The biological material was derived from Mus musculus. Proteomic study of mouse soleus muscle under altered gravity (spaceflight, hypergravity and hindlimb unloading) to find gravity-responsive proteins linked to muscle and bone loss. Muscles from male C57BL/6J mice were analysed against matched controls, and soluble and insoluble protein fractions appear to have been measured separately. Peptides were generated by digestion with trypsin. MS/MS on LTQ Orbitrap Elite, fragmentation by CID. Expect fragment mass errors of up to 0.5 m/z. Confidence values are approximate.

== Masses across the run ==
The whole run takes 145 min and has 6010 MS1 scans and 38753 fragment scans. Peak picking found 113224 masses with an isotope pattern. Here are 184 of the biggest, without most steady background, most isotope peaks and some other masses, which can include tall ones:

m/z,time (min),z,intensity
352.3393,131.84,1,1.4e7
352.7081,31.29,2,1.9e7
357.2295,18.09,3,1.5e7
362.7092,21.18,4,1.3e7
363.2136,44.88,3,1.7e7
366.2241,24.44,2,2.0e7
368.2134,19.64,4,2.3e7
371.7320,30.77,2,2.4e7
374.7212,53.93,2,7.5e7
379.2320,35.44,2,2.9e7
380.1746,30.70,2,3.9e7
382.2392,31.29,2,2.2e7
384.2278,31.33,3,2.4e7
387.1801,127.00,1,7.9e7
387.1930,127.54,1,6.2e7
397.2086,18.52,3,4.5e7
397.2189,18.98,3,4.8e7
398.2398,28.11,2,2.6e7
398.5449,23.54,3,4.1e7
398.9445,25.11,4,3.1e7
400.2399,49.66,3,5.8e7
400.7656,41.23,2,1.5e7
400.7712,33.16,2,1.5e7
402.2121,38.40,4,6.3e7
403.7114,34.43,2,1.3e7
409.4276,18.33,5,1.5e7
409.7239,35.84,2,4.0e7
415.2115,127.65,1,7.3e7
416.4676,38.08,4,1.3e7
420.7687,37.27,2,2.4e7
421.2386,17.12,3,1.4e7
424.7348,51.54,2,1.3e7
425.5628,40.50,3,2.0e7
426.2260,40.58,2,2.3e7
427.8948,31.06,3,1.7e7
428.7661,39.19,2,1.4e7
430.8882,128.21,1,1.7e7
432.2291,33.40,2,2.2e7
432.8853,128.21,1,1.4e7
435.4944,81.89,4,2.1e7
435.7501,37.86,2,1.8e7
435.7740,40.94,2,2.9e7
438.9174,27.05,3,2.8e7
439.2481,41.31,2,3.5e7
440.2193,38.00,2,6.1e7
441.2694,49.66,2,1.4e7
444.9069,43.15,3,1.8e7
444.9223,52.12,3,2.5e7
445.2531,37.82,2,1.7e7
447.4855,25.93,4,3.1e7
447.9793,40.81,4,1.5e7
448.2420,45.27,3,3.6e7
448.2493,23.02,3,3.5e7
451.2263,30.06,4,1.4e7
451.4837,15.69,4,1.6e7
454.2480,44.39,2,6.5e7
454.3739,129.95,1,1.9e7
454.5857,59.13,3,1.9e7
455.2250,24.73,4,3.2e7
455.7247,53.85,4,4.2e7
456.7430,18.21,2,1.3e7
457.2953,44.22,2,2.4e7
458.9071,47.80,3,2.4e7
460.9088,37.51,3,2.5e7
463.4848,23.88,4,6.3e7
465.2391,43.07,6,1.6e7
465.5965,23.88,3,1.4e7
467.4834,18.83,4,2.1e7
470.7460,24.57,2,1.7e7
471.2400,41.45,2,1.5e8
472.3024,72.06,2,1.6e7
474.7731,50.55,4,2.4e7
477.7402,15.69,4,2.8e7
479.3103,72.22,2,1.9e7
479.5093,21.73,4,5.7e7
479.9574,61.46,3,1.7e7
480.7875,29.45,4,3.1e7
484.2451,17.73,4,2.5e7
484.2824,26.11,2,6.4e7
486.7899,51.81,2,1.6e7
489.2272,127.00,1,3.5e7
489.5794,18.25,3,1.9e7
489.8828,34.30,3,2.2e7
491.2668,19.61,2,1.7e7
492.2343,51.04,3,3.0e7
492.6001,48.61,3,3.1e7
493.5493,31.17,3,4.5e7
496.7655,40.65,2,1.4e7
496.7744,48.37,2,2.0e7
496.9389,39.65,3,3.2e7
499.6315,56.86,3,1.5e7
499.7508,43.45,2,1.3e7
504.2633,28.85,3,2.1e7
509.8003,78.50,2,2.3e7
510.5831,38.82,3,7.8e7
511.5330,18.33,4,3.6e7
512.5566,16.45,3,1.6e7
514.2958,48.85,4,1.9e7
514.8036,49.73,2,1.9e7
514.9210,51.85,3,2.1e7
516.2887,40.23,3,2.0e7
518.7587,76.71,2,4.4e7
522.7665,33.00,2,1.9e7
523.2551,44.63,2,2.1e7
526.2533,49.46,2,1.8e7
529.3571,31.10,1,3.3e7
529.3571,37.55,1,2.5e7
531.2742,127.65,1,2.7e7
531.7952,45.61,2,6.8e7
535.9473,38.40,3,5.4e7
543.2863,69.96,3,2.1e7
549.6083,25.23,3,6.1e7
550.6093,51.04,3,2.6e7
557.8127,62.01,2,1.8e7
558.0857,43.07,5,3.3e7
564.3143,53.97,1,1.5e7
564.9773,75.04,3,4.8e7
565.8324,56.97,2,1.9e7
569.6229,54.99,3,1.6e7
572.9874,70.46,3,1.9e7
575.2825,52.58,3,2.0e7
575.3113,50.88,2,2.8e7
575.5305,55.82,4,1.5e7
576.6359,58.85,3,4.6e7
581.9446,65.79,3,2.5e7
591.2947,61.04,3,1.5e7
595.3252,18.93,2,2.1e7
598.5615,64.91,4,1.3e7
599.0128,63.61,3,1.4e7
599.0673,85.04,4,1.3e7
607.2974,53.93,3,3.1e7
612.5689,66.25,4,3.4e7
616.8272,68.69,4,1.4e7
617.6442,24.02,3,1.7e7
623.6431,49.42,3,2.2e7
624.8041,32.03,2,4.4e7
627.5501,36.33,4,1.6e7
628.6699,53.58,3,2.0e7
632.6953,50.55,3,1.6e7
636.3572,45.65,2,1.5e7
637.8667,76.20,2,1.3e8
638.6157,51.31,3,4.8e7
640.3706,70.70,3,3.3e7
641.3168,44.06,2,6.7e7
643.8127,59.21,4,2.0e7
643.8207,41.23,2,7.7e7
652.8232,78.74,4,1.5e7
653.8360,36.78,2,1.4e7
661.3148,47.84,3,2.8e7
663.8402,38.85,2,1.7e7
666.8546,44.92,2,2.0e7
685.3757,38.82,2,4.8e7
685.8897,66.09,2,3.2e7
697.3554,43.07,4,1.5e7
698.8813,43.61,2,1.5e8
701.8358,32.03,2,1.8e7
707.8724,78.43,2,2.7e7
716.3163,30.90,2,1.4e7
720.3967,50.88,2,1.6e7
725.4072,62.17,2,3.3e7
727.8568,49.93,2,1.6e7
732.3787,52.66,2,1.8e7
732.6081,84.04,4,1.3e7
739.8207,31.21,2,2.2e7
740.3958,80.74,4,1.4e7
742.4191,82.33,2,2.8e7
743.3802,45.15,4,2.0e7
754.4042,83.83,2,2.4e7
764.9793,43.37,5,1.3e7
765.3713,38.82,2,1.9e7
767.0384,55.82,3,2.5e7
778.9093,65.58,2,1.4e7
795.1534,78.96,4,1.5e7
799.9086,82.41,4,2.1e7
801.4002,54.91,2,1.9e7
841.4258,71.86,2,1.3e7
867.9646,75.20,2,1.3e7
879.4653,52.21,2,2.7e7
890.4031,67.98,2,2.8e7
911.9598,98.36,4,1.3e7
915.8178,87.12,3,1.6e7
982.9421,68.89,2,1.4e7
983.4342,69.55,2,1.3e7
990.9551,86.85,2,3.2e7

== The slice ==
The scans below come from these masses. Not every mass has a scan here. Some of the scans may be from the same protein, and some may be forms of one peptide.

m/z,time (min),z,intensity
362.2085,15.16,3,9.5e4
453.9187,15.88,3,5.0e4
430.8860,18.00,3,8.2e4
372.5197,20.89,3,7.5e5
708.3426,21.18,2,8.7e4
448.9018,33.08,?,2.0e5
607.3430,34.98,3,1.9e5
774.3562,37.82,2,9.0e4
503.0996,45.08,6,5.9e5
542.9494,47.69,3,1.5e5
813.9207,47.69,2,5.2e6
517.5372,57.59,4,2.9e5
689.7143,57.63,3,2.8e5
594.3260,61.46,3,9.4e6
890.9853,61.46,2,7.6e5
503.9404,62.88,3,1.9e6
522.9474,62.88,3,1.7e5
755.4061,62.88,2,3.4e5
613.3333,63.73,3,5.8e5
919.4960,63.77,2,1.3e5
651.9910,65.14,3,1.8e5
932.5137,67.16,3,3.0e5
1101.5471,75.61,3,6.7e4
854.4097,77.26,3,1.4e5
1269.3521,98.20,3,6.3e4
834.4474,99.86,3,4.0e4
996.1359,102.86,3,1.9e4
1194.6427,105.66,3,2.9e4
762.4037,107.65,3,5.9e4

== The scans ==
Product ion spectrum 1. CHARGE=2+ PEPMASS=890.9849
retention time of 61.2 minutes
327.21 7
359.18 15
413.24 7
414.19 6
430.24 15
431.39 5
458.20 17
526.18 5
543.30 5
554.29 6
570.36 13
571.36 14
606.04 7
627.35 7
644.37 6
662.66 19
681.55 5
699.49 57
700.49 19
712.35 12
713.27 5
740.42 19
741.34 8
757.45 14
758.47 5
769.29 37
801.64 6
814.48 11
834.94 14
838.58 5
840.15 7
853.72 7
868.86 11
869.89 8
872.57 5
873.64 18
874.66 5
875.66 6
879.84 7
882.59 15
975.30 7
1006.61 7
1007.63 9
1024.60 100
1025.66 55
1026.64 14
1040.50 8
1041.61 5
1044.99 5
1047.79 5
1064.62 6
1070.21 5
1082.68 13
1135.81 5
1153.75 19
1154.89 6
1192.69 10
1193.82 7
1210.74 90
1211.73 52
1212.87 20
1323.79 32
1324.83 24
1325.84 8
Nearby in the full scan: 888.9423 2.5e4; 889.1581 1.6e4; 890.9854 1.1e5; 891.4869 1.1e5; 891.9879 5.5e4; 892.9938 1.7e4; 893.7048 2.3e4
Labelled peaks: 570.36 [y5]; 699.49 [y6]; 814.48 [y7]; 1024.60 [y9]; 1153.75 [y10]; 1210.74 [y11]; 606.04 [y11++]; 1323.79 [y12]; 662.66 [y12++]; 769.29 [y14++]; 359.18 [b3]; 458.20 [b4]; 571.36 [b5]; 757.45 [b7]; 1082.68 [b10]; 681.55 [y6-H2O]; 1006.61 [y9-H2O]; 1007.63 [y9-NH3]; 1135.81 [y10-H2O]; 1192.69 [y11-H2O]; 554.29 [b5-NH3]; 740.42 [b7-NH3]; 1064.62 [b10-H2O]; 430.24 [a4]; 543.30 [a5]; 700.49 [y6 M+1]; 741.34 [b7-NH3 M+1]; 758.47 [b7 M+1]; 1025.66 [y9 M+1]; 1154.89 [y10 M+1]; 1193.82 [y11-H2O M+1]; 1324.83 [y12 M+1]
Candidates: {"IMNVIGEPIDERGPIK": 0.99}

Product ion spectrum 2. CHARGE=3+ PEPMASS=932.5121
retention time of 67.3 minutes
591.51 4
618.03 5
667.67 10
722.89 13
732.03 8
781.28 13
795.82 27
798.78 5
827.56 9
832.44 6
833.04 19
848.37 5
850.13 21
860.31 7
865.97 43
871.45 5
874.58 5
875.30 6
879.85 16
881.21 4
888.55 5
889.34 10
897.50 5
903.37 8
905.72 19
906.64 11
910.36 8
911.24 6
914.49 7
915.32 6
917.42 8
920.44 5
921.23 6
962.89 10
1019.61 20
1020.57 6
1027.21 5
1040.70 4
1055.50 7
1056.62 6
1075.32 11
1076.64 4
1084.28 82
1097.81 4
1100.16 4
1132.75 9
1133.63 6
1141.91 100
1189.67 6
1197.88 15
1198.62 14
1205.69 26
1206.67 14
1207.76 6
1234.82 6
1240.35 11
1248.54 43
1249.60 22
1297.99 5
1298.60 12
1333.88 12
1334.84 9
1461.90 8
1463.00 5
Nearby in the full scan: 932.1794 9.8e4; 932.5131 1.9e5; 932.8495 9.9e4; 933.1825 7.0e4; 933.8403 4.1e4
Labelled peaks: 591.51 [y5]; 905.72 [y8]; 781.28 [y13++]; 850.13 [y14++]; 962.89 [y16++]; 1027.21 [y17++]; 1084.28 [y19++]; 1141.91 [y20++]; 1198.62 [y21++]; 1248.54 [y22++]; 833.04 [y22+++]; 1298.60 [y23++]; 865.97 [y23+++]; 871.45 [b9]; 1097.81 [b11]; 1234.82 [b12]; 618.03 [b12++]; 1333.88 [b13]; 667.67 [b13++]; 1461.90 [b14]; 795.82 [b15++]; 1075.32 [y19-H2O++]; 1132.75 [y20-H2O++]; 879.85 [b16-H2O++]; 1463.00 [b14 M+1]
Candidates: {"SLVTLDGGKLIHVQKWN[Deamidated]GQETTLTR": 0.85}

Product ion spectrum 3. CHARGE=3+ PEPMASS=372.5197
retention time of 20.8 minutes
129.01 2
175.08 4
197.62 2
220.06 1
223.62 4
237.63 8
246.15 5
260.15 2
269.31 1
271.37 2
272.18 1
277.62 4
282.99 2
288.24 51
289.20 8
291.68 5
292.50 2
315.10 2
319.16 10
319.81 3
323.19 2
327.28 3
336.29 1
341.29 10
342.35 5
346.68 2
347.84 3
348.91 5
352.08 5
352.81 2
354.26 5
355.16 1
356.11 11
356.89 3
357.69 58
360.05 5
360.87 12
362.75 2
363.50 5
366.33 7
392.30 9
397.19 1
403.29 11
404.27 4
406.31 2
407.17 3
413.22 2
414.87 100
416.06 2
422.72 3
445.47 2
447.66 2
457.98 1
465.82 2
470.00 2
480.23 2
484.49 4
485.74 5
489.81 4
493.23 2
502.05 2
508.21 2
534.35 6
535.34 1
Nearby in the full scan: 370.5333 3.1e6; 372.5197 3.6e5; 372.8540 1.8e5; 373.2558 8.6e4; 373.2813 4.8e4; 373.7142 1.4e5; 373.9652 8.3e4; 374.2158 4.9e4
Labelled peaks: 175.08 [y1]; 288.24 [y2]; 403.29 [y3]; 534.35 [y4]; 323.19 [b2]; 414.87 [b6++]; 535.34 [y4 M+1]
Candidates: {"HK[Carbamidomethyl]VC[Carbamidomethyl]MDLR": 0.50, "[Carbamidomethyl]-HKVC[Carbamidomethyl]MDLR": 0.15, "H[Carbamidomethyl]KVC[Carbamidomethyl]MDLR": 0.10}

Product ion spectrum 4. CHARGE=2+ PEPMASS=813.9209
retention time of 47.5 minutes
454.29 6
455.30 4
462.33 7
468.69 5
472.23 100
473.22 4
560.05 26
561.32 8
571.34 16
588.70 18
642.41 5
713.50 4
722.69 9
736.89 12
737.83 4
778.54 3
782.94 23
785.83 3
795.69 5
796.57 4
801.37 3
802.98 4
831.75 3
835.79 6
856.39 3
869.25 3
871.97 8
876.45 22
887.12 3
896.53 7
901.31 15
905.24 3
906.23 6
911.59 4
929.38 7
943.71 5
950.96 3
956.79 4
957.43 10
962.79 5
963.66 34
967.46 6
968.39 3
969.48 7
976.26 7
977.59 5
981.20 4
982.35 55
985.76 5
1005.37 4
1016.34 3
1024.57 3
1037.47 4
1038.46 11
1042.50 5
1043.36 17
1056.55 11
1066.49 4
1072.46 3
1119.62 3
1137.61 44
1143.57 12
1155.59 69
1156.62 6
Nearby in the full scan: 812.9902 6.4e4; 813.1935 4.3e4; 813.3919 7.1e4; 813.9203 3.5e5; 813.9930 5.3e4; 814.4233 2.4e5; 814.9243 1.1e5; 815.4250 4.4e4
Labelled peaks: 472.23 [y4]; 571.34 [y5]; 713.50 [y7]; 957.43 [y9]; 1072.46 [y10]; 1143.57 [y11]; 1056.55 [b11]; 1155.59 [b12]; 454.29 [y4-H2O]; 896.53 [b9-H2O]; 967.46 [b10-H2O]; 1038.46 [b11-H2O]; 1137.61 [b12-H2O]; 473.22 [y4 M+1]; 968.39 [b10-H2O M+1]; 1156.62 [b12 M+1]
Candidates: {"LIASVADDEAAVPNNK": 0.99}

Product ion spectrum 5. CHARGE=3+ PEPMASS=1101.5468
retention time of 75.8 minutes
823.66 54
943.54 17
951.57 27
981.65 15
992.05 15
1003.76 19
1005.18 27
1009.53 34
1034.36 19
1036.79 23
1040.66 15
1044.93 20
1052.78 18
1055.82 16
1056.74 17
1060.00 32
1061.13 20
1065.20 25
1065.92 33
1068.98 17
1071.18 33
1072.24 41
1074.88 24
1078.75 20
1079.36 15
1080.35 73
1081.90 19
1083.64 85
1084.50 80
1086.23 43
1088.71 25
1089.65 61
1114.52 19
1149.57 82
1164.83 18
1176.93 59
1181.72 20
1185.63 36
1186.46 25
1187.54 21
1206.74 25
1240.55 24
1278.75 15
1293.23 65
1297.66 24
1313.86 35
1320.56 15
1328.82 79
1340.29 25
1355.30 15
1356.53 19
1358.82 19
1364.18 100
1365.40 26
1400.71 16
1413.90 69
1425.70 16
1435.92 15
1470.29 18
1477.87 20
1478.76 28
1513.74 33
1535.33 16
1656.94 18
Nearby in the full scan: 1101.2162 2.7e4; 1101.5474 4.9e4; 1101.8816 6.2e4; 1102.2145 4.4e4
Labelled peaks: 951.57 [y8]; 1114.52 [y9]; 1185.63 [y10]; 1313.86 [y11]; 1149.57 [y20++]; 1293.23 [y23++]; 1328.82 [y24++]; 1364.18 [y25++]; 1413.90 [y26++]; 1513.74 [y28++]; 1060.00 [b20++]; 1176.93 [b22++]; 1240.55 [b23++]; 1535.33 [b28++]; 823.66 [b16++ or y7]; 1186.46 [y10 M+1]
Candidates: {"YLAEVAAGDDKKGIVDQ[Deamidated]SQQAYQEAFEISK": 0.30, "YLAEVAAGDDKKGIVDQSQ[Deamidated]QAYQEAFEISK": 0.30, "YLAEVAAGDDKKGIVDQSQQ[Deamidated]AYQEAFEISK": 0.25}

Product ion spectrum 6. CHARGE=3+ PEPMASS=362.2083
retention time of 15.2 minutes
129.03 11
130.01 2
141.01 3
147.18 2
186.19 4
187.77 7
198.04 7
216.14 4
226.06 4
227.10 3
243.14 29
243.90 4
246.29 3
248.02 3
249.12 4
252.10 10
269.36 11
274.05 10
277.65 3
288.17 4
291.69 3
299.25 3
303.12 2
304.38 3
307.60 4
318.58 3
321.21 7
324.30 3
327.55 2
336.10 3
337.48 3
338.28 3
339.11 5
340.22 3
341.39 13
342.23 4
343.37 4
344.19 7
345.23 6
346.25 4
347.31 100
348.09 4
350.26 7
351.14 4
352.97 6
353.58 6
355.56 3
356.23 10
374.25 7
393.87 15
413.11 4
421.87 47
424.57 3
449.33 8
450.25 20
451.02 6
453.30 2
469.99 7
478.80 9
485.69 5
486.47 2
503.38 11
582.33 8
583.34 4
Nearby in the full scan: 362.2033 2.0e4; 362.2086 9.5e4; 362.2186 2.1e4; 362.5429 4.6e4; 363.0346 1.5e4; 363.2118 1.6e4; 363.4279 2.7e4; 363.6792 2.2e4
Labelled peaks: no ion series assigned
Candidates: no peptide assigned

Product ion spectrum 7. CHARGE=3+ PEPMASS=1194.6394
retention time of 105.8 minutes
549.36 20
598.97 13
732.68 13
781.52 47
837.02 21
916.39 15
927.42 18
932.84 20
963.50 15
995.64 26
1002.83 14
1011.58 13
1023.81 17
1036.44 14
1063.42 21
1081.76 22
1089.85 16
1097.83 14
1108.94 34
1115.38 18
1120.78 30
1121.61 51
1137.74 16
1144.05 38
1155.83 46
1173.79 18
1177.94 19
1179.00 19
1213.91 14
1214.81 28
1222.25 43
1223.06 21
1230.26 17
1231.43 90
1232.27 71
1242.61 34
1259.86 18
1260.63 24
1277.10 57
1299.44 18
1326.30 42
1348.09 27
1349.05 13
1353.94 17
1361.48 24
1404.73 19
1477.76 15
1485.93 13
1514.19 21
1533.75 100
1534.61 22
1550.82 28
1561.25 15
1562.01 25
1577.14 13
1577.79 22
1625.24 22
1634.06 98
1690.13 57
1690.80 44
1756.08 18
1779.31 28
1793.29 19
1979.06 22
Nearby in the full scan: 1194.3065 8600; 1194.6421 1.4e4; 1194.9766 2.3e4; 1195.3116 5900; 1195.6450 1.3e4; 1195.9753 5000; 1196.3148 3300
Labelled peaks: 932.84 [y9]; 1120.78 [y11]; 1348.09 [y13]; 1404.73 [y14]; 1561.25 [y16]; 1108.94 [y22++]; 1299.44 [y26++]; 1155.83 [b12]; 1011.58 [b20++]; 1089.85 [b22++]; 1260.63 [b26++]; 1361.48 [b28++]; 1533.75 [b31++]; 1577.14 [b32++]; 1690.13 [b34++]; 1485.93 [y15-H2O]; 1137.74 [b12-H2O]; 1002.83 [b20-H2O++]; 1349.05 [y13 M+1]
Candidates: {"LIASVADDEAAVPNN[Deamidated]KITVVGVGQVGMAC[Carbamidomethyl]AISILGK": 0.55, "LIASVADDEAAVPN[Deamidated]NKITVVGVGQVGMAC[Carbamidomethyl]AISILGK": 0.30}

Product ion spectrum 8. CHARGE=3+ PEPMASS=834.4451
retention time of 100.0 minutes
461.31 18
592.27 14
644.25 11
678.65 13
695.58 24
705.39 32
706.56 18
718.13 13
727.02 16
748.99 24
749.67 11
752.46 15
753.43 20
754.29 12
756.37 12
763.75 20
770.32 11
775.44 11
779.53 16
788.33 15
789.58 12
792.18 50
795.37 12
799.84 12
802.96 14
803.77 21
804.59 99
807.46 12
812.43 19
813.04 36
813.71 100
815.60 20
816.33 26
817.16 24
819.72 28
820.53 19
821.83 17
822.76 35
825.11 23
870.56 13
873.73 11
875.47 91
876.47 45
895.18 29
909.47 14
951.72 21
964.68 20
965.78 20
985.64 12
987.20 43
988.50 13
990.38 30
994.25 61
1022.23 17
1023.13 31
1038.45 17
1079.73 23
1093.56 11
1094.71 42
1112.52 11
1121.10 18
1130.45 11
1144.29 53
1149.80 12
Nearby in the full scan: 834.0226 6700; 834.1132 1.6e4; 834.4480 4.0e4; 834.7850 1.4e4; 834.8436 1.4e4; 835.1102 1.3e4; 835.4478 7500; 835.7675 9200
Labelled peaks: 461.31 [y5]; 592.27 [y6]; 705.39 [y7]; 875.47 [y9]; 695.58 [y14++]; 752.46 [y15++]; 965.78 [y19++]; 994.25 [y20++]; 756.37 [b8]; 678.65 [b13++]; 813.71 [b16++]; 1093.56 [b11-H2O]; 804.59 [b16-H2O++]; 706.56 [y7 M+1]; 876.47 [y9 M+1]
Candidates: {"ELTGLGNALKNPFGNVGLLMGEAGK as its M+1 isotope": 0.55, "ELTGLGNALKN[Deamidated]PFGNVGLLMGEAGK": 0.10, "ELTGLGNALKNPFGN[Deamidated]VGLLMGEAGK": 0.10, "ELTGLGN[Deamidated]ALKNPFGNVGLLMGEAGK": 0.05}

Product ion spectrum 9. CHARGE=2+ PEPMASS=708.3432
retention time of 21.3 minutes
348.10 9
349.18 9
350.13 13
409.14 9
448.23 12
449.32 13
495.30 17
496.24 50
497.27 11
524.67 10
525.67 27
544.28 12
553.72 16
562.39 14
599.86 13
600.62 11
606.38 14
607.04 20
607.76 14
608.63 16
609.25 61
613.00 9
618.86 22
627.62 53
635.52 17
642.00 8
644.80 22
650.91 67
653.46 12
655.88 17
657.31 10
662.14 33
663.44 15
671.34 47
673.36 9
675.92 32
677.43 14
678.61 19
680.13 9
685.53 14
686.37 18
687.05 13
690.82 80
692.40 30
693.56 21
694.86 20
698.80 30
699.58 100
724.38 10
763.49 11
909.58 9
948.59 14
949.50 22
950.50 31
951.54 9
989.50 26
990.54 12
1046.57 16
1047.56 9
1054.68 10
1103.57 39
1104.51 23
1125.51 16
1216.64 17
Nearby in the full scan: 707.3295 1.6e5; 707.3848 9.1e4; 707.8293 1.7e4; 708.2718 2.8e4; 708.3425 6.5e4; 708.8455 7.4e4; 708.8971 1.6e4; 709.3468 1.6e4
Labelled peaks: 692.40 [y7]; 989.50 [y10]; 495.30 [y10++]; 1046.57 [y11]; 1103.57 [y12]; 1216.64 [y13]; 609.25 [y13++]; 653.46 [b7]; 724.38 [b8]; 909.58 [b10]; 1125.51 [b12]; 627.62 [b13++]; 409.14 [b5-H2O]; 635.52 [y6 or b7-H2O]; 763.49 [y8 or b9-H2O]; 699.58 [precursor-H2O++]; 990.54 [y10 M+1]; 1047.56 [y11 M+1]; 1104.51 [y12 M+1]
Candidates: {"AQIGGPEAGKSEQSG": 0.99}

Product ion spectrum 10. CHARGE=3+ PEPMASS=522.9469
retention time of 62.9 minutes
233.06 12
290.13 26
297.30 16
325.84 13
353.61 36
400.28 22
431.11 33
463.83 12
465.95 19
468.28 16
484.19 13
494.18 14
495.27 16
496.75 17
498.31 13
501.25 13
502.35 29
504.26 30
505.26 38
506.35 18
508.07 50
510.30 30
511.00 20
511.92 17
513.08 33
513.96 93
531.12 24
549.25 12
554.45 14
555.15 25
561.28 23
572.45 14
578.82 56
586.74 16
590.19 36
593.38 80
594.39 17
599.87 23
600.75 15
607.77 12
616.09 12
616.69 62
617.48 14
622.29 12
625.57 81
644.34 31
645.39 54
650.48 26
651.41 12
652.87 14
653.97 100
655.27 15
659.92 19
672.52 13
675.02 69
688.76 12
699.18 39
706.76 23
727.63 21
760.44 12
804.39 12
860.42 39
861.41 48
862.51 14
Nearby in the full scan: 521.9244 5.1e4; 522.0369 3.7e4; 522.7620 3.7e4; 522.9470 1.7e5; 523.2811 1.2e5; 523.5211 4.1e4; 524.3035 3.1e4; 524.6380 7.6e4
Labelled peaks: 593.38 [y5]; 353.61 [y6++]; 468.28 [y8++]; 561.28 [y10++]; 625.57 [y11++]; 699.18 [y12++]; 861.41 [b7]; 431.11 [b7++]; 290.13 [a2]; 594.39 [y5 M+1]; 862.51 [b7 M+1]
Candidates: {"[Carbamidomethyl]-LFQADNDLPVHLK": 0.60, "LFQAD[Carbamidomethyl]NDLPVHLK": 0.10}

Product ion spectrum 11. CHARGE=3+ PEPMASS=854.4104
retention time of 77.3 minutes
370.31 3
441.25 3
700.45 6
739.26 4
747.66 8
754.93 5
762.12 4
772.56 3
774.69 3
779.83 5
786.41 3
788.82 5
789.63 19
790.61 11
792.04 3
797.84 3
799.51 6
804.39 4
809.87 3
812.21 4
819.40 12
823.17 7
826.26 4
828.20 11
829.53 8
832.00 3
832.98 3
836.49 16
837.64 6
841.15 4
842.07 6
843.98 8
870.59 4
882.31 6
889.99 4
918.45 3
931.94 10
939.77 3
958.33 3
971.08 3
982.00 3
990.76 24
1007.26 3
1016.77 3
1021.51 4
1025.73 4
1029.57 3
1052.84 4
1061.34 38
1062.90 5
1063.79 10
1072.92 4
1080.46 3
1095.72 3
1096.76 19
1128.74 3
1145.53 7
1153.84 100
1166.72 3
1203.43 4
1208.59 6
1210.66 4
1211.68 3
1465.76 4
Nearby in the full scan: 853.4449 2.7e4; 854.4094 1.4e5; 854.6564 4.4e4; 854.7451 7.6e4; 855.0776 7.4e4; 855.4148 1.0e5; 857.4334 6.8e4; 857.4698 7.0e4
Labelled peaks: 700.45 [y5]; 799.51 [y6]; 870.59 [y7]; 1061.34 [y18++]; 1153.84 [y20++]; 1203.43 [y21++]; 370.31 [b3]; 441.25 [b4]; 1465.76 [b13]; 931.94 [b17++]; 1016.77 [b9-H2O]; 1096.76 [y9 or y19++]
Candidates: {"[Carbamidomethyl]-VVNAPIFHVNSDDPEAVMYVC[Carbamidomethyl]K": 0.35}

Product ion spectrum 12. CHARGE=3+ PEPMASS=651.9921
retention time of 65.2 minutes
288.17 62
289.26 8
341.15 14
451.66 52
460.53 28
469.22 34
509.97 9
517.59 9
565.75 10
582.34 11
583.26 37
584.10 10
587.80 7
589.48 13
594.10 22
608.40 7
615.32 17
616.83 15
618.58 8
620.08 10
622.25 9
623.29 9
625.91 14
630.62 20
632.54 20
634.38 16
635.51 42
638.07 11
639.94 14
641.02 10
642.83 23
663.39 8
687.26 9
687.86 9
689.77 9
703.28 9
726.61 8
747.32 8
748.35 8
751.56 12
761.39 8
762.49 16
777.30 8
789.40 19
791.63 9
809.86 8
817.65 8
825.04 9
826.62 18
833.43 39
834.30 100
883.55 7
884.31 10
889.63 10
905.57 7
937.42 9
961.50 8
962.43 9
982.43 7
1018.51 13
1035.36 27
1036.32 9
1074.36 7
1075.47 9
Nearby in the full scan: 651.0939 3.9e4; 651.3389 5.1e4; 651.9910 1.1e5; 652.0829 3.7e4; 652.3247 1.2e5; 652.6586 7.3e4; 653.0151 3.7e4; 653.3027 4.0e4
Labelled peaks: 288.17 [y2]; 663.39 [y5]; 791.63 [y6]; 583.26 [y9++]; 826.62 [y13++]; 623.29 [y15+++]; 789.40 [b7]; 1035.36 [b9]; 582.34 [b10++]; 703.28 [b12++]; 469.22 [b12+++]; 834.30 [b14++]; 451.66 [b8-H2O++]; 825.04 [b14-H2O++]; 460.53 [y7++ or b8++]; 594.10 [y14+++ or b15+++]; 1036.32 [b9 M+1]
Candidates: {"SSKELEDMN[Deamidated]QKLFDLR": 0.95}

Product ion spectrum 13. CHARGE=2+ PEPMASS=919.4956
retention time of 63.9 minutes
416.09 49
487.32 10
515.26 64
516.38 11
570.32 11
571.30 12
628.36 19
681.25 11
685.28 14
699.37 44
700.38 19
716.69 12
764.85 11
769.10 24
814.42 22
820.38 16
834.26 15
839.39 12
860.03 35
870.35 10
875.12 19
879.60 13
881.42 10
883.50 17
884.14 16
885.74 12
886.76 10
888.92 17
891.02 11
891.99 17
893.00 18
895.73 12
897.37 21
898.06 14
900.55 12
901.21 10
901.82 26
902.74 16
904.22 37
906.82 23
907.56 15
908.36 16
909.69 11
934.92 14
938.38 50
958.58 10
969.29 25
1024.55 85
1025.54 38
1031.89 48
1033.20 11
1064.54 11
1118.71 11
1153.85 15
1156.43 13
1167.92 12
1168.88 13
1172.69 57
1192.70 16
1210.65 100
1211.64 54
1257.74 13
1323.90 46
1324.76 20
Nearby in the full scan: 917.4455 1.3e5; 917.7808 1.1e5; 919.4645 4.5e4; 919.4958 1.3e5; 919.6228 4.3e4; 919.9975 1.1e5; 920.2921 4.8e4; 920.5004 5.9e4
Against scan 1, the neutral mass is about 57.02 Da heavier. Recurring here: scan 1's y5, y6, y9, y11, y12 and y14++. Shifted by that mass: that scan's b3 to 416.09, b4 to 515.26, b5 to 628.36.
Labelled peaks: 570.32 [y5]; 699.37 [y6]; 1024.55 [y9]; 1210.65 [y11]; 1323.90 [y12]; 769.10 [y14++]; 416.09 [b3]; 515.26 [b4]; 628.36 [b5]; 685.28 [b6]; 487.32 [a4]; 883.50 [a8]; 814.42 [b7 or y7]; 516.38 [b4 M+1]; 700.38 [y6 M+1]; 1025.54 [y9 M+1]; 1211.64 [y11 M+1]; 1324.76 [y12 M+1]
Candidates: {"[Carbamidomethyl]-IMNVIGEPIDERGPIK": 0.90}

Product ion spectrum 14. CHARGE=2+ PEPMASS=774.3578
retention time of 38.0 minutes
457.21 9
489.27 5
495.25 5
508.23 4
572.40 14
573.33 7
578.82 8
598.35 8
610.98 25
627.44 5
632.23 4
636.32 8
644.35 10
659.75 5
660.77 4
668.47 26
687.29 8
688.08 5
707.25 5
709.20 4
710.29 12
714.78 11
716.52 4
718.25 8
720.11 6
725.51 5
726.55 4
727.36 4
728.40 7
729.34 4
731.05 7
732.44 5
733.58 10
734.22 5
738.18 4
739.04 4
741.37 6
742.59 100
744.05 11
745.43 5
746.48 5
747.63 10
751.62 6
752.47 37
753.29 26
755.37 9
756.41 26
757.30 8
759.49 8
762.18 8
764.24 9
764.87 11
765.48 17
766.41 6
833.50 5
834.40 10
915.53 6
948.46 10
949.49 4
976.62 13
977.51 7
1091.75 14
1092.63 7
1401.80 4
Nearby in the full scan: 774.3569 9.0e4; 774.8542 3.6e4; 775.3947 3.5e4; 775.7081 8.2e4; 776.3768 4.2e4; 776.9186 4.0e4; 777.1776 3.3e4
Labelled peaks: 457.21 [y3]; 572.40 [y4]; 687.29 [y5]; 834.40 [y6]; 948.46 [y7]; 610.98 [y9++]; 668.47 [y10++]; 718.25 [y11++]; 976.62 [b8]; 1091.75 [b9]; 1401.80 [b11]; 765.48 [precursor-H2O++]; 949.49 [y7 M+1]; 977.51 [b8 M+1]; 1092.63 [b9 M+1]
Candidates: {"LVDSK[Carbamidomethyl]NFDDYM[Oxidation]K": 0.70}

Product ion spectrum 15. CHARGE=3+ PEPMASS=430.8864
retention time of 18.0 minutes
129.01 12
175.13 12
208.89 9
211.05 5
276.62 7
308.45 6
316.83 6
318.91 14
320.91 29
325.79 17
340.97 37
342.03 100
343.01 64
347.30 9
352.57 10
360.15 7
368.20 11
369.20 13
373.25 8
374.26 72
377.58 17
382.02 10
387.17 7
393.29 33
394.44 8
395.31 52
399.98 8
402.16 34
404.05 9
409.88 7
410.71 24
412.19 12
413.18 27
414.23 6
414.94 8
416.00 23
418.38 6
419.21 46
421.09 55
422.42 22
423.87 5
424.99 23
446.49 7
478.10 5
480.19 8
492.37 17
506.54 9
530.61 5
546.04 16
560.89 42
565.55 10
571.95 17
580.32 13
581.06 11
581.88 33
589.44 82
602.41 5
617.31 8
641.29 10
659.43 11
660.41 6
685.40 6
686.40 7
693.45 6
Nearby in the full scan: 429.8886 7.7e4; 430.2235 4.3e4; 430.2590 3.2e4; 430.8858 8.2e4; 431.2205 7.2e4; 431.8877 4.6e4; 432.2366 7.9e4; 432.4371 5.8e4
Labelled peaks: 175.13 [y1]; 641.29 [y5]; 492.37 [y8++]; 560.89 [y9++]; 374.26 [y9+++]; 589.44 [y10++]; 393.29 [y10+++]; 325.79 [b6++]; 369.20 [b7++]; 419.21 [b4-NH3 or y7-H2O++]
Candidates: {"IGHKVDSESYR": 0.99}

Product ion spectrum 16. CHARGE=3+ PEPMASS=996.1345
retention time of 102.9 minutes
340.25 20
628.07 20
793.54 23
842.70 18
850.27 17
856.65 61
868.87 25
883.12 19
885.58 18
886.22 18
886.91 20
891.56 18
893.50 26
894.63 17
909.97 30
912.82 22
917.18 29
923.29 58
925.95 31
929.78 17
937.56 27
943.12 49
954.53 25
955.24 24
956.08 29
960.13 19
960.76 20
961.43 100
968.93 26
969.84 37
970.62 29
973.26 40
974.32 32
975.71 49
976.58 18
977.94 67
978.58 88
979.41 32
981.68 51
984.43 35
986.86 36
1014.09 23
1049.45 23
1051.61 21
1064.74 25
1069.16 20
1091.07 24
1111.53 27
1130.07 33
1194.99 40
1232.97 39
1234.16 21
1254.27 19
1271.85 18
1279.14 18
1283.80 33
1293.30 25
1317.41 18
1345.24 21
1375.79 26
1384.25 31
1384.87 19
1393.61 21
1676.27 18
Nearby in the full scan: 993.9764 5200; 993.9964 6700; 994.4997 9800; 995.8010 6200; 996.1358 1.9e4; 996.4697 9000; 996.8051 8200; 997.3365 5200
Labelled peaks: 856.65 [b8]; 1254.27 [b24++]; 1384.25 [b26++]; 973.26 [b18-H2O++]
Candidates: {"SNPELTTLFESIQKDTASGPSTDSMELS as its M+1 isotope": 0.50}

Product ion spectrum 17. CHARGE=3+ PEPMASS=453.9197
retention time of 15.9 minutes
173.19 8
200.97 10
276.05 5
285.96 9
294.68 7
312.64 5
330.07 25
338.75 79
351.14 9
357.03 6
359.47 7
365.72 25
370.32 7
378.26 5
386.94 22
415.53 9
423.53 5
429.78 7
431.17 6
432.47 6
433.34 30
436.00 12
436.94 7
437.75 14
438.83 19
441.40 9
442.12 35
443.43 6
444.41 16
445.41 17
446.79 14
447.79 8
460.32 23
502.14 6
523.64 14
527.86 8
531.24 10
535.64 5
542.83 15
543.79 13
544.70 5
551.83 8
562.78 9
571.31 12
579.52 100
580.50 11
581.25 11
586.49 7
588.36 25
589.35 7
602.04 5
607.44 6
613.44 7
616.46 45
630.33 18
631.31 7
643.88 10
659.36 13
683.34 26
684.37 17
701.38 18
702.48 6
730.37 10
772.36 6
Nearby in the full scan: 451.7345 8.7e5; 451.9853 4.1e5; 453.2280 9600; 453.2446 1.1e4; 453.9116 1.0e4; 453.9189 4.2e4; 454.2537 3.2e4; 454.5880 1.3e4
Labelled peaks: 460.32 [y4]; 588.36 [y5]; 294.68 [y5++]; 659.36 [y6]; 330.07 [y6++]; 730.37 [y7]; 365.72 [y7++]; 415.53 [y8++]; 616.46 [y12++]; 531.24 [b5]; 630.33 [b6]; 701.38 [b7]; 351.14 [b7++]; 772.36 [b8]; 386.94 [b8++]; 571.31 [y5-NH3]; 683.34 [b7-H2O]; 562.78 [b11-H2O++]; 589.35 [y5 M+1]; 631.31 [b6 M+1]; 702.48 [b7 M+1]
Candidates: {"KAMEAVAAQGK[Carbamidomethyl]AK": 0.65, "KAMEAVAAQGKAK[Carbamidomethyl]": 0.05}

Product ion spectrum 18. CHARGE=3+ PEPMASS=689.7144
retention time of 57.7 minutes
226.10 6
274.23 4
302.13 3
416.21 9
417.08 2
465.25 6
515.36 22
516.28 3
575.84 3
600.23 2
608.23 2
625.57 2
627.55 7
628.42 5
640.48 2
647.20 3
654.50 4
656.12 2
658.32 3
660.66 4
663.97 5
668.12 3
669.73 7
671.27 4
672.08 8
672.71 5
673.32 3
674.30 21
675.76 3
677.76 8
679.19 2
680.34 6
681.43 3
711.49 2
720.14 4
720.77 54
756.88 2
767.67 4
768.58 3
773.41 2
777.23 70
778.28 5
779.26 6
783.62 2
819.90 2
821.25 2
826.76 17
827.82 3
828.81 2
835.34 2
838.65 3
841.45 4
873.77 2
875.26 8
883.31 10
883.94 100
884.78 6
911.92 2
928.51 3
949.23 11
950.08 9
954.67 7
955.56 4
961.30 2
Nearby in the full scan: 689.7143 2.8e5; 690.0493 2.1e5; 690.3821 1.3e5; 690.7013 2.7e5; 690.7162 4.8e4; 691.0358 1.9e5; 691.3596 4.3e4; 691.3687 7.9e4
Relative to scan 13, this peptide measures about 229.14 Da heavier. Recurring here: that scan's b3 and b4. Moved by the same mass, divided by the ion's charge: that scan's y6 to 928.51 (y8 here), y14++ to 883.94 (y16++ here).
Labelled peaks: 928.51 [y8]; 720.77 [y13++]; 777.23 [y14++]; 826.76 [y15++]; 883.94 [y16++]; 949.23 [y17++]; 302.13 [b2]; 416.21 [b3]; 515.36 [b4]; 274.23 [a2]; 417.08 [b3 M+1]; 516.28 [b4 M+1]
Candidates: {"[Carbamidomethyl]-IMNVIGEPIDERGPIKTK": 0.85}

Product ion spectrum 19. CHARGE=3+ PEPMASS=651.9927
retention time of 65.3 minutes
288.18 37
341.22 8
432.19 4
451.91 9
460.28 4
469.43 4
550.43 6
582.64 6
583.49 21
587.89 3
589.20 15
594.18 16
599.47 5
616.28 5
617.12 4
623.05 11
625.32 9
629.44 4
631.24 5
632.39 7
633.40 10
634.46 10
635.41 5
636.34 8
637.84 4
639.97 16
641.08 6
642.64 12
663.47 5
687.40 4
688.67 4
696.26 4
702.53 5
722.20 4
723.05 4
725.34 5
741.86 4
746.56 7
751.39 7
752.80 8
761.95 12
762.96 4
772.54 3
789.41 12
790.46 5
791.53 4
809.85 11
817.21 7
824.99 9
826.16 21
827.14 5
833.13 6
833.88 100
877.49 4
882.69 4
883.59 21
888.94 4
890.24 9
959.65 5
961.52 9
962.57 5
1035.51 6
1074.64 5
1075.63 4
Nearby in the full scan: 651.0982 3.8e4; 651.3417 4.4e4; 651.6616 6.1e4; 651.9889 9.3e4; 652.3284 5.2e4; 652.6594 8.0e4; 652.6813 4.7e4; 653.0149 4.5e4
The same precursor as scan 12 and at about the same time. Shared peaks include that scan's b7, b9, b14++, y2, y5, y9++ and y15+++.
Labelled peaks: 288.18 [y2]; 550.43 [y4]; 663.47 [y5]; 583.49 [y9++]; 761.95 [y12++]; 623.05 [y15+++]; 432.19 [b4]; 789.41 [b7]; 1035.51 [b9]; 833.88 [b14++]; 451.91 [b8-H2O++]; 824.99 [b14-H2O++]; 594.18 [y14+++ or b15+++]; 890.24 [b15++ or y14++]; 790.46 [b7 M+1]
Candidates: {"SSKELEDMN[Deamidated]QKLFDLR": 0.95}

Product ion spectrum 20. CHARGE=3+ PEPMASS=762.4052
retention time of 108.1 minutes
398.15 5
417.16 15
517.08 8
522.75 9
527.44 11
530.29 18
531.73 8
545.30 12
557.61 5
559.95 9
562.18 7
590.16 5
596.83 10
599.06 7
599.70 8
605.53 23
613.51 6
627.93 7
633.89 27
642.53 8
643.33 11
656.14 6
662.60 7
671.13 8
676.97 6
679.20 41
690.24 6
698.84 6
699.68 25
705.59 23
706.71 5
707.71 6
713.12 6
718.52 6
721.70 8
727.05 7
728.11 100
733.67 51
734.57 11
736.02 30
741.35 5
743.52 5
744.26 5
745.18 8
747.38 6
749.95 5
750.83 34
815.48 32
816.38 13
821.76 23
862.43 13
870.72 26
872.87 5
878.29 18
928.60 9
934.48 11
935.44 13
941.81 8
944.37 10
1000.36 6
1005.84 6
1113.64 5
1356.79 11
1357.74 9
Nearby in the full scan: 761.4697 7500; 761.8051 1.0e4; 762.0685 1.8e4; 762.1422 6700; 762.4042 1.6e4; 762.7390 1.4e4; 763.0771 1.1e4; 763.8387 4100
Labelled peaks: 417.16 [y3]; 530.29 [y4]; 643.33 [y5]; 815.48 [y7]; 928.60 [y8]; 870.72 [y15++]; 944.37 [y16++]; 398.15 [b5]; 545.30 [b6]; 743.52 [b8]; 1000.36 [b10]; 1113.64 [b11]; 1356.79 [b13]; 679.20 [b13++]; 878.29 [b17++]; 934.48 [b18++]; 741.35 [y6-NH3]; 633.89 [y11-H2O++]; 605.53 [b12-H2O++]; 821.76 [y14++ or b16++]; 935.44 [y16-NH3++ or y16-H2O++]; 816.38 [y7 M+1]; 1357.74 [b13 M+1]
Candidates: {"VGIGAFPTEQINEIGDLLQNR as its M+1 isotope": 0.90}

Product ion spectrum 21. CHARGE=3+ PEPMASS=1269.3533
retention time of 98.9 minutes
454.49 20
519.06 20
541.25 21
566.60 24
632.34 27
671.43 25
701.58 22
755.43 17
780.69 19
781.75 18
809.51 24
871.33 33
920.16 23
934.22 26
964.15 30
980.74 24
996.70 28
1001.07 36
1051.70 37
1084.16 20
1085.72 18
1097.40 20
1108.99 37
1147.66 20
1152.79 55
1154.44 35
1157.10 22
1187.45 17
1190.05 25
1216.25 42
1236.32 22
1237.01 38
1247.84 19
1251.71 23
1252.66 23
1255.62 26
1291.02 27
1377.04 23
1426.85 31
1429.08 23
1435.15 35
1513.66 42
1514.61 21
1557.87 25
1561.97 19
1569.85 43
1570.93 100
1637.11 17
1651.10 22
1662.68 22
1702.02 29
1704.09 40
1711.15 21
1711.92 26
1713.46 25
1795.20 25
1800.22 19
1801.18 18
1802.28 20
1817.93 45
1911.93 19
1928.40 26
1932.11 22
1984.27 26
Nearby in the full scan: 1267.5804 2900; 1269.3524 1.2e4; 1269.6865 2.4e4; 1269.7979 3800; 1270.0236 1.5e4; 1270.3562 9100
Labelled peaks: no ion series assigned
Candidates: unassigned

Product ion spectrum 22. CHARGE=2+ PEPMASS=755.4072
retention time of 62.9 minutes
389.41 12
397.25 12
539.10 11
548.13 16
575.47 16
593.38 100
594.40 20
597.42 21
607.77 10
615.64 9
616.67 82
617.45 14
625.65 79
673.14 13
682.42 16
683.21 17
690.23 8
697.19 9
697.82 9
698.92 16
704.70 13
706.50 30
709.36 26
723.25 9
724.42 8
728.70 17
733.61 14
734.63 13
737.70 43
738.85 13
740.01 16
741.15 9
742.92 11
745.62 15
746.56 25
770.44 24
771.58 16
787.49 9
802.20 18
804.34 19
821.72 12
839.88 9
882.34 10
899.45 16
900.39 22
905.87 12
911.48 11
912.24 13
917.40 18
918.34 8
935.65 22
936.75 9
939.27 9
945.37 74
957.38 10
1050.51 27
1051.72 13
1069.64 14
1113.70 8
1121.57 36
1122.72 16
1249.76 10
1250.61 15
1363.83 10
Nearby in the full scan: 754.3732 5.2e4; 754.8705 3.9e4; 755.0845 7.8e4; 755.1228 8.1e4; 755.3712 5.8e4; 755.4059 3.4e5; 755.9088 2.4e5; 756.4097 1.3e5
Labelled peaks: 397.25 [y3]; 593.38 [y5]; 706.50 [y6]; 935.65 [y8]; 1050.51 [y9]; 1121.57 [y10]; 1249.76 [y11]; 698.92 [y12++]; 804.34 [b7]; 917.40 [b8]; 1113.70 [b10]; 1250.61 [b11]; 1363.83 [b12]; 899.45 [b8-H2O]; 900.39 [b8-NH3]; 625.65 [y11++ or b11++]; 746.56 [precursor-H2O++]; 594.40 [y5 M+1]; 918.34 [b8 M+1]; 936.75 [y8 M+1]; 1122.72 [y10 M+1]
Candidates: {"LFQADNDLPVHLK": 0.99}

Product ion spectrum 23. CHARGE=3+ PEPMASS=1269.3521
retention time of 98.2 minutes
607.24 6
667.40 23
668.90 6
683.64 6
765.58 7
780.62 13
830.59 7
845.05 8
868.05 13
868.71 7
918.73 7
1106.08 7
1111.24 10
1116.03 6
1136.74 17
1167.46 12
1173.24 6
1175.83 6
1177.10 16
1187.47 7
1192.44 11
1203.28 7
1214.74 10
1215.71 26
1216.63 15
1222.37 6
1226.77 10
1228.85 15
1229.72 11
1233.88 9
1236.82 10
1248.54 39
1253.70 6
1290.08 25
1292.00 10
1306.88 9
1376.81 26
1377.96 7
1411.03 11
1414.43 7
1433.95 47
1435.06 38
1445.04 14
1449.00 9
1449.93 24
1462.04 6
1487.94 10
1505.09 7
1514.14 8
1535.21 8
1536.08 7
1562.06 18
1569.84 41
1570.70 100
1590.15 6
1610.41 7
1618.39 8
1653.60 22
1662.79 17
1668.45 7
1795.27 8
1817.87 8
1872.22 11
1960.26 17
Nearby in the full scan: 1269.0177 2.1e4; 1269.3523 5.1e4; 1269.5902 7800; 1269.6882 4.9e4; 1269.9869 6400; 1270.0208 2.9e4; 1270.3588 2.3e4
Labelled peaks: 667.40 [y7]; 780.62 [y8]; 668.90 [y14++]; 1433.95 [y15]; 1535.21 [y16]; 868.05 [y18++]; 1167.46 [y24++]; 1215.71 [y25++]; 1290.08 [b14]; 1376.81 [b15]; 830.59 [b18++]; 1872.22 [b20]; 1136.74 [b24++]; 1187.47 [b25++]; 1414.43 [b30++]; 1449.93 [b31++]; 1514.14 [b32++]; 1570.70 [b33++]; 1662.79 [b35++]; 1795.27 [b38++]; 1226.77 [b26-H2O++]; 1505.09 [b32-H2O++]; 1653.60 [b35-H2O++]; 1377.96 [b15 M+1]; 1435.06 [y15 M+1]; 1536.08 [y16 M+1]
Candidates: {"LPPGVDPAAVTSALSPEGVLSIQ[Deamidated]ATPASAQAQLPSPPAAK": 0.55, "LPPGVDPAAVTSALSPEGVLSIQATPASAQAQLPSPPAAK as its M+1 isotope": 0.15, "LPPGVDPAAVTSALSPEGVLSIQATPASAQ[Deamidated]AQLPSPPAAK": 0.10}

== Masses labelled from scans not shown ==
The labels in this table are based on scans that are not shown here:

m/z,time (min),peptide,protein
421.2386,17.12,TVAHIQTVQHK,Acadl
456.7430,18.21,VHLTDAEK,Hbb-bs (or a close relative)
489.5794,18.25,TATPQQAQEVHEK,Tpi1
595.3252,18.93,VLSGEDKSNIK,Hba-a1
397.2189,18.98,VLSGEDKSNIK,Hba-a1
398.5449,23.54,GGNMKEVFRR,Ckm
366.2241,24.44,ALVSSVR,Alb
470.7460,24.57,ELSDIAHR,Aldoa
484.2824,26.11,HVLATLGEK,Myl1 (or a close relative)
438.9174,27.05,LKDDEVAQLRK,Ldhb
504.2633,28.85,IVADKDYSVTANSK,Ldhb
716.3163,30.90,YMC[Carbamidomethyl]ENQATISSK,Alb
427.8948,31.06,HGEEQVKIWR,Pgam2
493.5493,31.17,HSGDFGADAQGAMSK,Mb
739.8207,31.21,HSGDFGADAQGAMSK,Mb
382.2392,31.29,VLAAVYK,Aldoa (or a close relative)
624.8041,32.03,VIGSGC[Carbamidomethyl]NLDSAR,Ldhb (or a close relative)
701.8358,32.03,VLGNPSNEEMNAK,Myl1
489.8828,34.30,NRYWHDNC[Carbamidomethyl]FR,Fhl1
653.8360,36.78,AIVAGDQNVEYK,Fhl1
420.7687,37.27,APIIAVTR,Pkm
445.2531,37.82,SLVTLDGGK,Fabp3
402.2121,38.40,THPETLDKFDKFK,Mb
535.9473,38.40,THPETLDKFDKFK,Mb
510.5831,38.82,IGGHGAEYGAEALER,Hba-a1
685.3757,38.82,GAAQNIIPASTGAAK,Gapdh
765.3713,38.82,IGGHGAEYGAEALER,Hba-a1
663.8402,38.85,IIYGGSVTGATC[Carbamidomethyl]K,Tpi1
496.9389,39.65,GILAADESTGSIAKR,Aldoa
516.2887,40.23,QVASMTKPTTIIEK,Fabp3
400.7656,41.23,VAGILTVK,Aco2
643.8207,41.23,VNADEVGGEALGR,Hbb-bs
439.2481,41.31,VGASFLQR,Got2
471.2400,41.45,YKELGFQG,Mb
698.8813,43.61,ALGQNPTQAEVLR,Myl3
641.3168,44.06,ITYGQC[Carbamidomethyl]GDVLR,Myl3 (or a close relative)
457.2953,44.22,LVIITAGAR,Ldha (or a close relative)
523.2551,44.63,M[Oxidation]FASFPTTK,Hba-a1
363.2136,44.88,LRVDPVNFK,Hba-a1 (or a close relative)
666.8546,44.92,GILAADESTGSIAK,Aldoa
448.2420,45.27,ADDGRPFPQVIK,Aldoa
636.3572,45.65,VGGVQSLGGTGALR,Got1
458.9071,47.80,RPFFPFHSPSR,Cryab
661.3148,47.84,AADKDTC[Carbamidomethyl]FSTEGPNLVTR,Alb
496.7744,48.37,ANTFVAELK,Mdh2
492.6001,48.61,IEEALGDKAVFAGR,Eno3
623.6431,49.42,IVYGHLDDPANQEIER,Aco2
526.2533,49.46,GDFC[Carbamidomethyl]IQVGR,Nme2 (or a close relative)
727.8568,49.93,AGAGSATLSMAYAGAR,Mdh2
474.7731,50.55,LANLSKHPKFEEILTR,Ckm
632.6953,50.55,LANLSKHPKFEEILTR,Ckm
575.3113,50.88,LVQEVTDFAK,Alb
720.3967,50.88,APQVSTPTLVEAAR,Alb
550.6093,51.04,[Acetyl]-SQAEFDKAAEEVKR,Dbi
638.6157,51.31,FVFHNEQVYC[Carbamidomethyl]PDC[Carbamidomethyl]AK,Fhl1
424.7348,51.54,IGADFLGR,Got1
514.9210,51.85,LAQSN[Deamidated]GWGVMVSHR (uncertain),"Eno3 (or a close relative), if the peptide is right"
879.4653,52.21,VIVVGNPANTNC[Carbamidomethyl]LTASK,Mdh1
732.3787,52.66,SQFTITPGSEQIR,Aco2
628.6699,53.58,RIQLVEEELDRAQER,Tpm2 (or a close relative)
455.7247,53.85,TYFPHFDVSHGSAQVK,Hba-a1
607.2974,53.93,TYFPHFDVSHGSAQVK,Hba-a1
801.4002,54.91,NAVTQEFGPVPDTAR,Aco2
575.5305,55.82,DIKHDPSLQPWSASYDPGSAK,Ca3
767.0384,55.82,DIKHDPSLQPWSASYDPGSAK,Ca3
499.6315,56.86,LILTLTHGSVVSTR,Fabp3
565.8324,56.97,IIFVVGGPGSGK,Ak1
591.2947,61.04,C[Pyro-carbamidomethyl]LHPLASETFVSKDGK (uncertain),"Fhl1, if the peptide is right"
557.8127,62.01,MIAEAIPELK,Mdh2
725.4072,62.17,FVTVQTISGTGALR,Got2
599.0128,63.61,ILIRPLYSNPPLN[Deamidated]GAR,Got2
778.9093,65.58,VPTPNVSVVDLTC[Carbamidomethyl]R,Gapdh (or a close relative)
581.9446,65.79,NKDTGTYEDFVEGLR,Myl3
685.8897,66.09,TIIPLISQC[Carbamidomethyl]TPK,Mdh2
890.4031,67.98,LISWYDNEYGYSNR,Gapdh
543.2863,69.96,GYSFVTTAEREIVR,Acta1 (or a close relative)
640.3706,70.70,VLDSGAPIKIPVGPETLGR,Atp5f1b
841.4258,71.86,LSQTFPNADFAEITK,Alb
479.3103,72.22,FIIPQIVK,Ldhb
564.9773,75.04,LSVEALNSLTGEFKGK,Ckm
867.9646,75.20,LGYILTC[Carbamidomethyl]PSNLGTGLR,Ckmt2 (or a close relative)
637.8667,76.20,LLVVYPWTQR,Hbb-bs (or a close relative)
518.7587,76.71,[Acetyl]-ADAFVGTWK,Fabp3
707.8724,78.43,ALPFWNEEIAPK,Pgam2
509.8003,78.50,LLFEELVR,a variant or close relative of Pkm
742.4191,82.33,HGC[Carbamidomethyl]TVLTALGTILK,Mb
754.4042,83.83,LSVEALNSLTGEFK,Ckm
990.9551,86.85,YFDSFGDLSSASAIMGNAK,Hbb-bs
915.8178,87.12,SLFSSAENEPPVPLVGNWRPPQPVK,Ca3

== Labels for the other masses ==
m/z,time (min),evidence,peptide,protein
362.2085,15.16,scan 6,unassigned,-
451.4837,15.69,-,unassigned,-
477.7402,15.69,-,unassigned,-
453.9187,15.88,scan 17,KAMEAVAAQGK[Carbamidomethyl]AK (uncertain),"Pgam2, if the peptide is right"
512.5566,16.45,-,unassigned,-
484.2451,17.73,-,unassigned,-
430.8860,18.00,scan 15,IGHKVDSESYR,Enoph1
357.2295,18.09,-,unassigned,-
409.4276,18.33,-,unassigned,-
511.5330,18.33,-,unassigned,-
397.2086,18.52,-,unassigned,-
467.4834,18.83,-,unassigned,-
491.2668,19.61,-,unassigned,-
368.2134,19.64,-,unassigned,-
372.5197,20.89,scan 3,HK[Carbamidomethyl]VC[Carbamidomethyl]MDLR (uncertain),"Tnni2, if the peptide is right"
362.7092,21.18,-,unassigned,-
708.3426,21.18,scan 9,AQIGGPEAGKSEQSG,Hspb1
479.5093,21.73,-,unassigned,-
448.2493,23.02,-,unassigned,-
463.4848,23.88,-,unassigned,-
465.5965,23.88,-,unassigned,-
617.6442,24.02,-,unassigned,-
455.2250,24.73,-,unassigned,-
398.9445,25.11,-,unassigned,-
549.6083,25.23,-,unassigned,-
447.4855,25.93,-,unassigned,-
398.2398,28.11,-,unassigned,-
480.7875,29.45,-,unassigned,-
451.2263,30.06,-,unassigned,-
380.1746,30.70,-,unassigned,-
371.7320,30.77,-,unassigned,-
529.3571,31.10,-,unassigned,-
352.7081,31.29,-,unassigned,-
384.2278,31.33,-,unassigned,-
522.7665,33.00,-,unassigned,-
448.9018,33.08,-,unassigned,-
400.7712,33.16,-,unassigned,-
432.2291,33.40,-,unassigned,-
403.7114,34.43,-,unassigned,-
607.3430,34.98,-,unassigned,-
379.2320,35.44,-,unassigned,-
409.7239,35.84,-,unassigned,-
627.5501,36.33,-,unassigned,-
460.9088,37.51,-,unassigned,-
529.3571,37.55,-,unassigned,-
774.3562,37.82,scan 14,LVDSK[Carbamidomethyl]NFDDYM[Oxidation]K (uncertain),"Fabp3, if the peptide is right"
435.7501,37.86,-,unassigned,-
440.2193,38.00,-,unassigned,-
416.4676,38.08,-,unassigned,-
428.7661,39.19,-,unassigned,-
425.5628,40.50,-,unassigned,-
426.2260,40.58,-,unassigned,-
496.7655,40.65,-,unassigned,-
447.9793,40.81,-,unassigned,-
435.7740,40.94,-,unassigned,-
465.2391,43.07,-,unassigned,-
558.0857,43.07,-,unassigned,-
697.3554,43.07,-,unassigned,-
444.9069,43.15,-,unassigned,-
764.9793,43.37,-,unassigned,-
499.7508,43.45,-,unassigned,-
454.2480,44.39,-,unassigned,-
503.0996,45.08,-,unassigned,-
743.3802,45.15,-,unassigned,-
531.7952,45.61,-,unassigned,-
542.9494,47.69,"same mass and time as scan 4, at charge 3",LIASVADDEAAVPNNK,Ldhb
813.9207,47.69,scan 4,LIASVADDEAAVPNNK,Ldhb
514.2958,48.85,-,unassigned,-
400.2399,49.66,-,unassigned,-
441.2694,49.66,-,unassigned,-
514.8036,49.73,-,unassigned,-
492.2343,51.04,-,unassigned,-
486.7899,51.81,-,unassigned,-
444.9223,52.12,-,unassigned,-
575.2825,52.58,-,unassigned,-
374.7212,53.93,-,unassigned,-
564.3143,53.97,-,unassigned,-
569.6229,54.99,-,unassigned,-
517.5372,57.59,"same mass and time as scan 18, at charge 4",[Carbamidomethyl]-IMNVIGEPIDERGPIKTK,Atp5f1b
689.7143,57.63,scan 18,[Carbamidomethyl]-IMNVIGEPIDERGPIKTK,Atp5f1b
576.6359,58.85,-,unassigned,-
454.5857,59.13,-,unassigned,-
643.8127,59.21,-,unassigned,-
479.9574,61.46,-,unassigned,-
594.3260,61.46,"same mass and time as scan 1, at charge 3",IMNVIGEPIDERGPIK,Atp5f1b
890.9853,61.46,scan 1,IMNVIGEPIDERGPIK,Atp5f1b
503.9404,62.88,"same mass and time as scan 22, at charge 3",LFQADNDLPVHLK,Cox7a1
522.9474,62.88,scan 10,[Carbamidomethyl]-LFQADNDLPVHLK (uncertain),"Cox7a1, if the peptide is right"
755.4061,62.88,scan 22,LFQADNDLPVHLK,Cox7a1
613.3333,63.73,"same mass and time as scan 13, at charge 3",[Carbamidomethyl]-IMNVIGEPIDERGPIK,Atp5f1b
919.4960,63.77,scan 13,[Carbamidomethyl]-IMNVIGEPIDERGPIK,Atp5f1b
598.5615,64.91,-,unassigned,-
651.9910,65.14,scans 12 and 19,SSKELEDMN[Deamidated]QKLFDLR,Tnni2
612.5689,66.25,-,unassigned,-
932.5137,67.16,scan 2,SLVTLDGGKLIHVQKWN[Deamidated]GQETTLTR,Fabp3
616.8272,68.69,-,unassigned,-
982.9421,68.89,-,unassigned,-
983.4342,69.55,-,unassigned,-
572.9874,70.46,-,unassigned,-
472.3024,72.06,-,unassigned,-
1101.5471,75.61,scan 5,YLAEVAAGDDKKGIVDQ[Deamidated]SQQAYQEAFEISK (site uncertain),Ywhaz
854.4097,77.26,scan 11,[Carbamidomethyl]-VVNAPIFHVNSDDPEAVMYVC[Carbamidomethyl]K (only a guess),"Ogdh, if the peptide is right"
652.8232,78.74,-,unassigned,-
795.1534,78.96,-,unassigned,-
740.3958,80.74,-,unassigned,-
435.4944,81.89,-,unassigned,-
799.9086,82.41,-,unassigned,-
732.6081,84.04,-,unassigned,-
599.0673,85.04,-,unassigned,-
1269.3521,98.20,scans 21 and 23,LPPGVDPAAVTSALSPEGVLSIQ[Deamidated]ATPASAQAQLPSPPAAK (uncertain),"Hspb6, if the peptide is right"
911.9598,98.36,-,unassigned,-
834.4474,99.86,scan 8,ELTGLGNALKNPFGNVGLLMGEAGK as its M+1 isotope (modification uncertain),Acadvl
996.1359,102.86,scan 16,SNPELTTLFESIQKDTASGPSTDSMELS as its M+1 isotope (only a guess),"Cand2, if the peptide is right"
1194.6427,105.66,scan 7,LIASVADDEAAVPNN[Deamidated]KITVVGVGQVGMAC[Carbamidomethyl]AISILGK (uncertain),"Ldhb, if the peptide is right"
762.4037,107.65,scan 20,VGIGAFPTEQINEIGDLLQNR as its M+1 isotope,Adss1
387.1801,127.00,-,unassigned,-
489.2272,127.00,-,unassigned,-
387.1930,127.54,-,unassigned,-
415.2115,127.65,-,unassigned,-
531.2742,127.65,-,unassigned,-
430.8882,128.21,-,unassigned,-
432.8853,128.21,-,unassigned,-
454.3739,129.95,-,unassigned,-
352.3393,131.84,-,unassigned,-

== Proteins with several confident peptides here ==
- Scans 1, 13 and 18: 2 peptides of ATP synthase F(1) complex catalytic subunit beta, mitochondrial (Atp5f1b, P56480). These scans cover residues 144-161 of its 529 residues.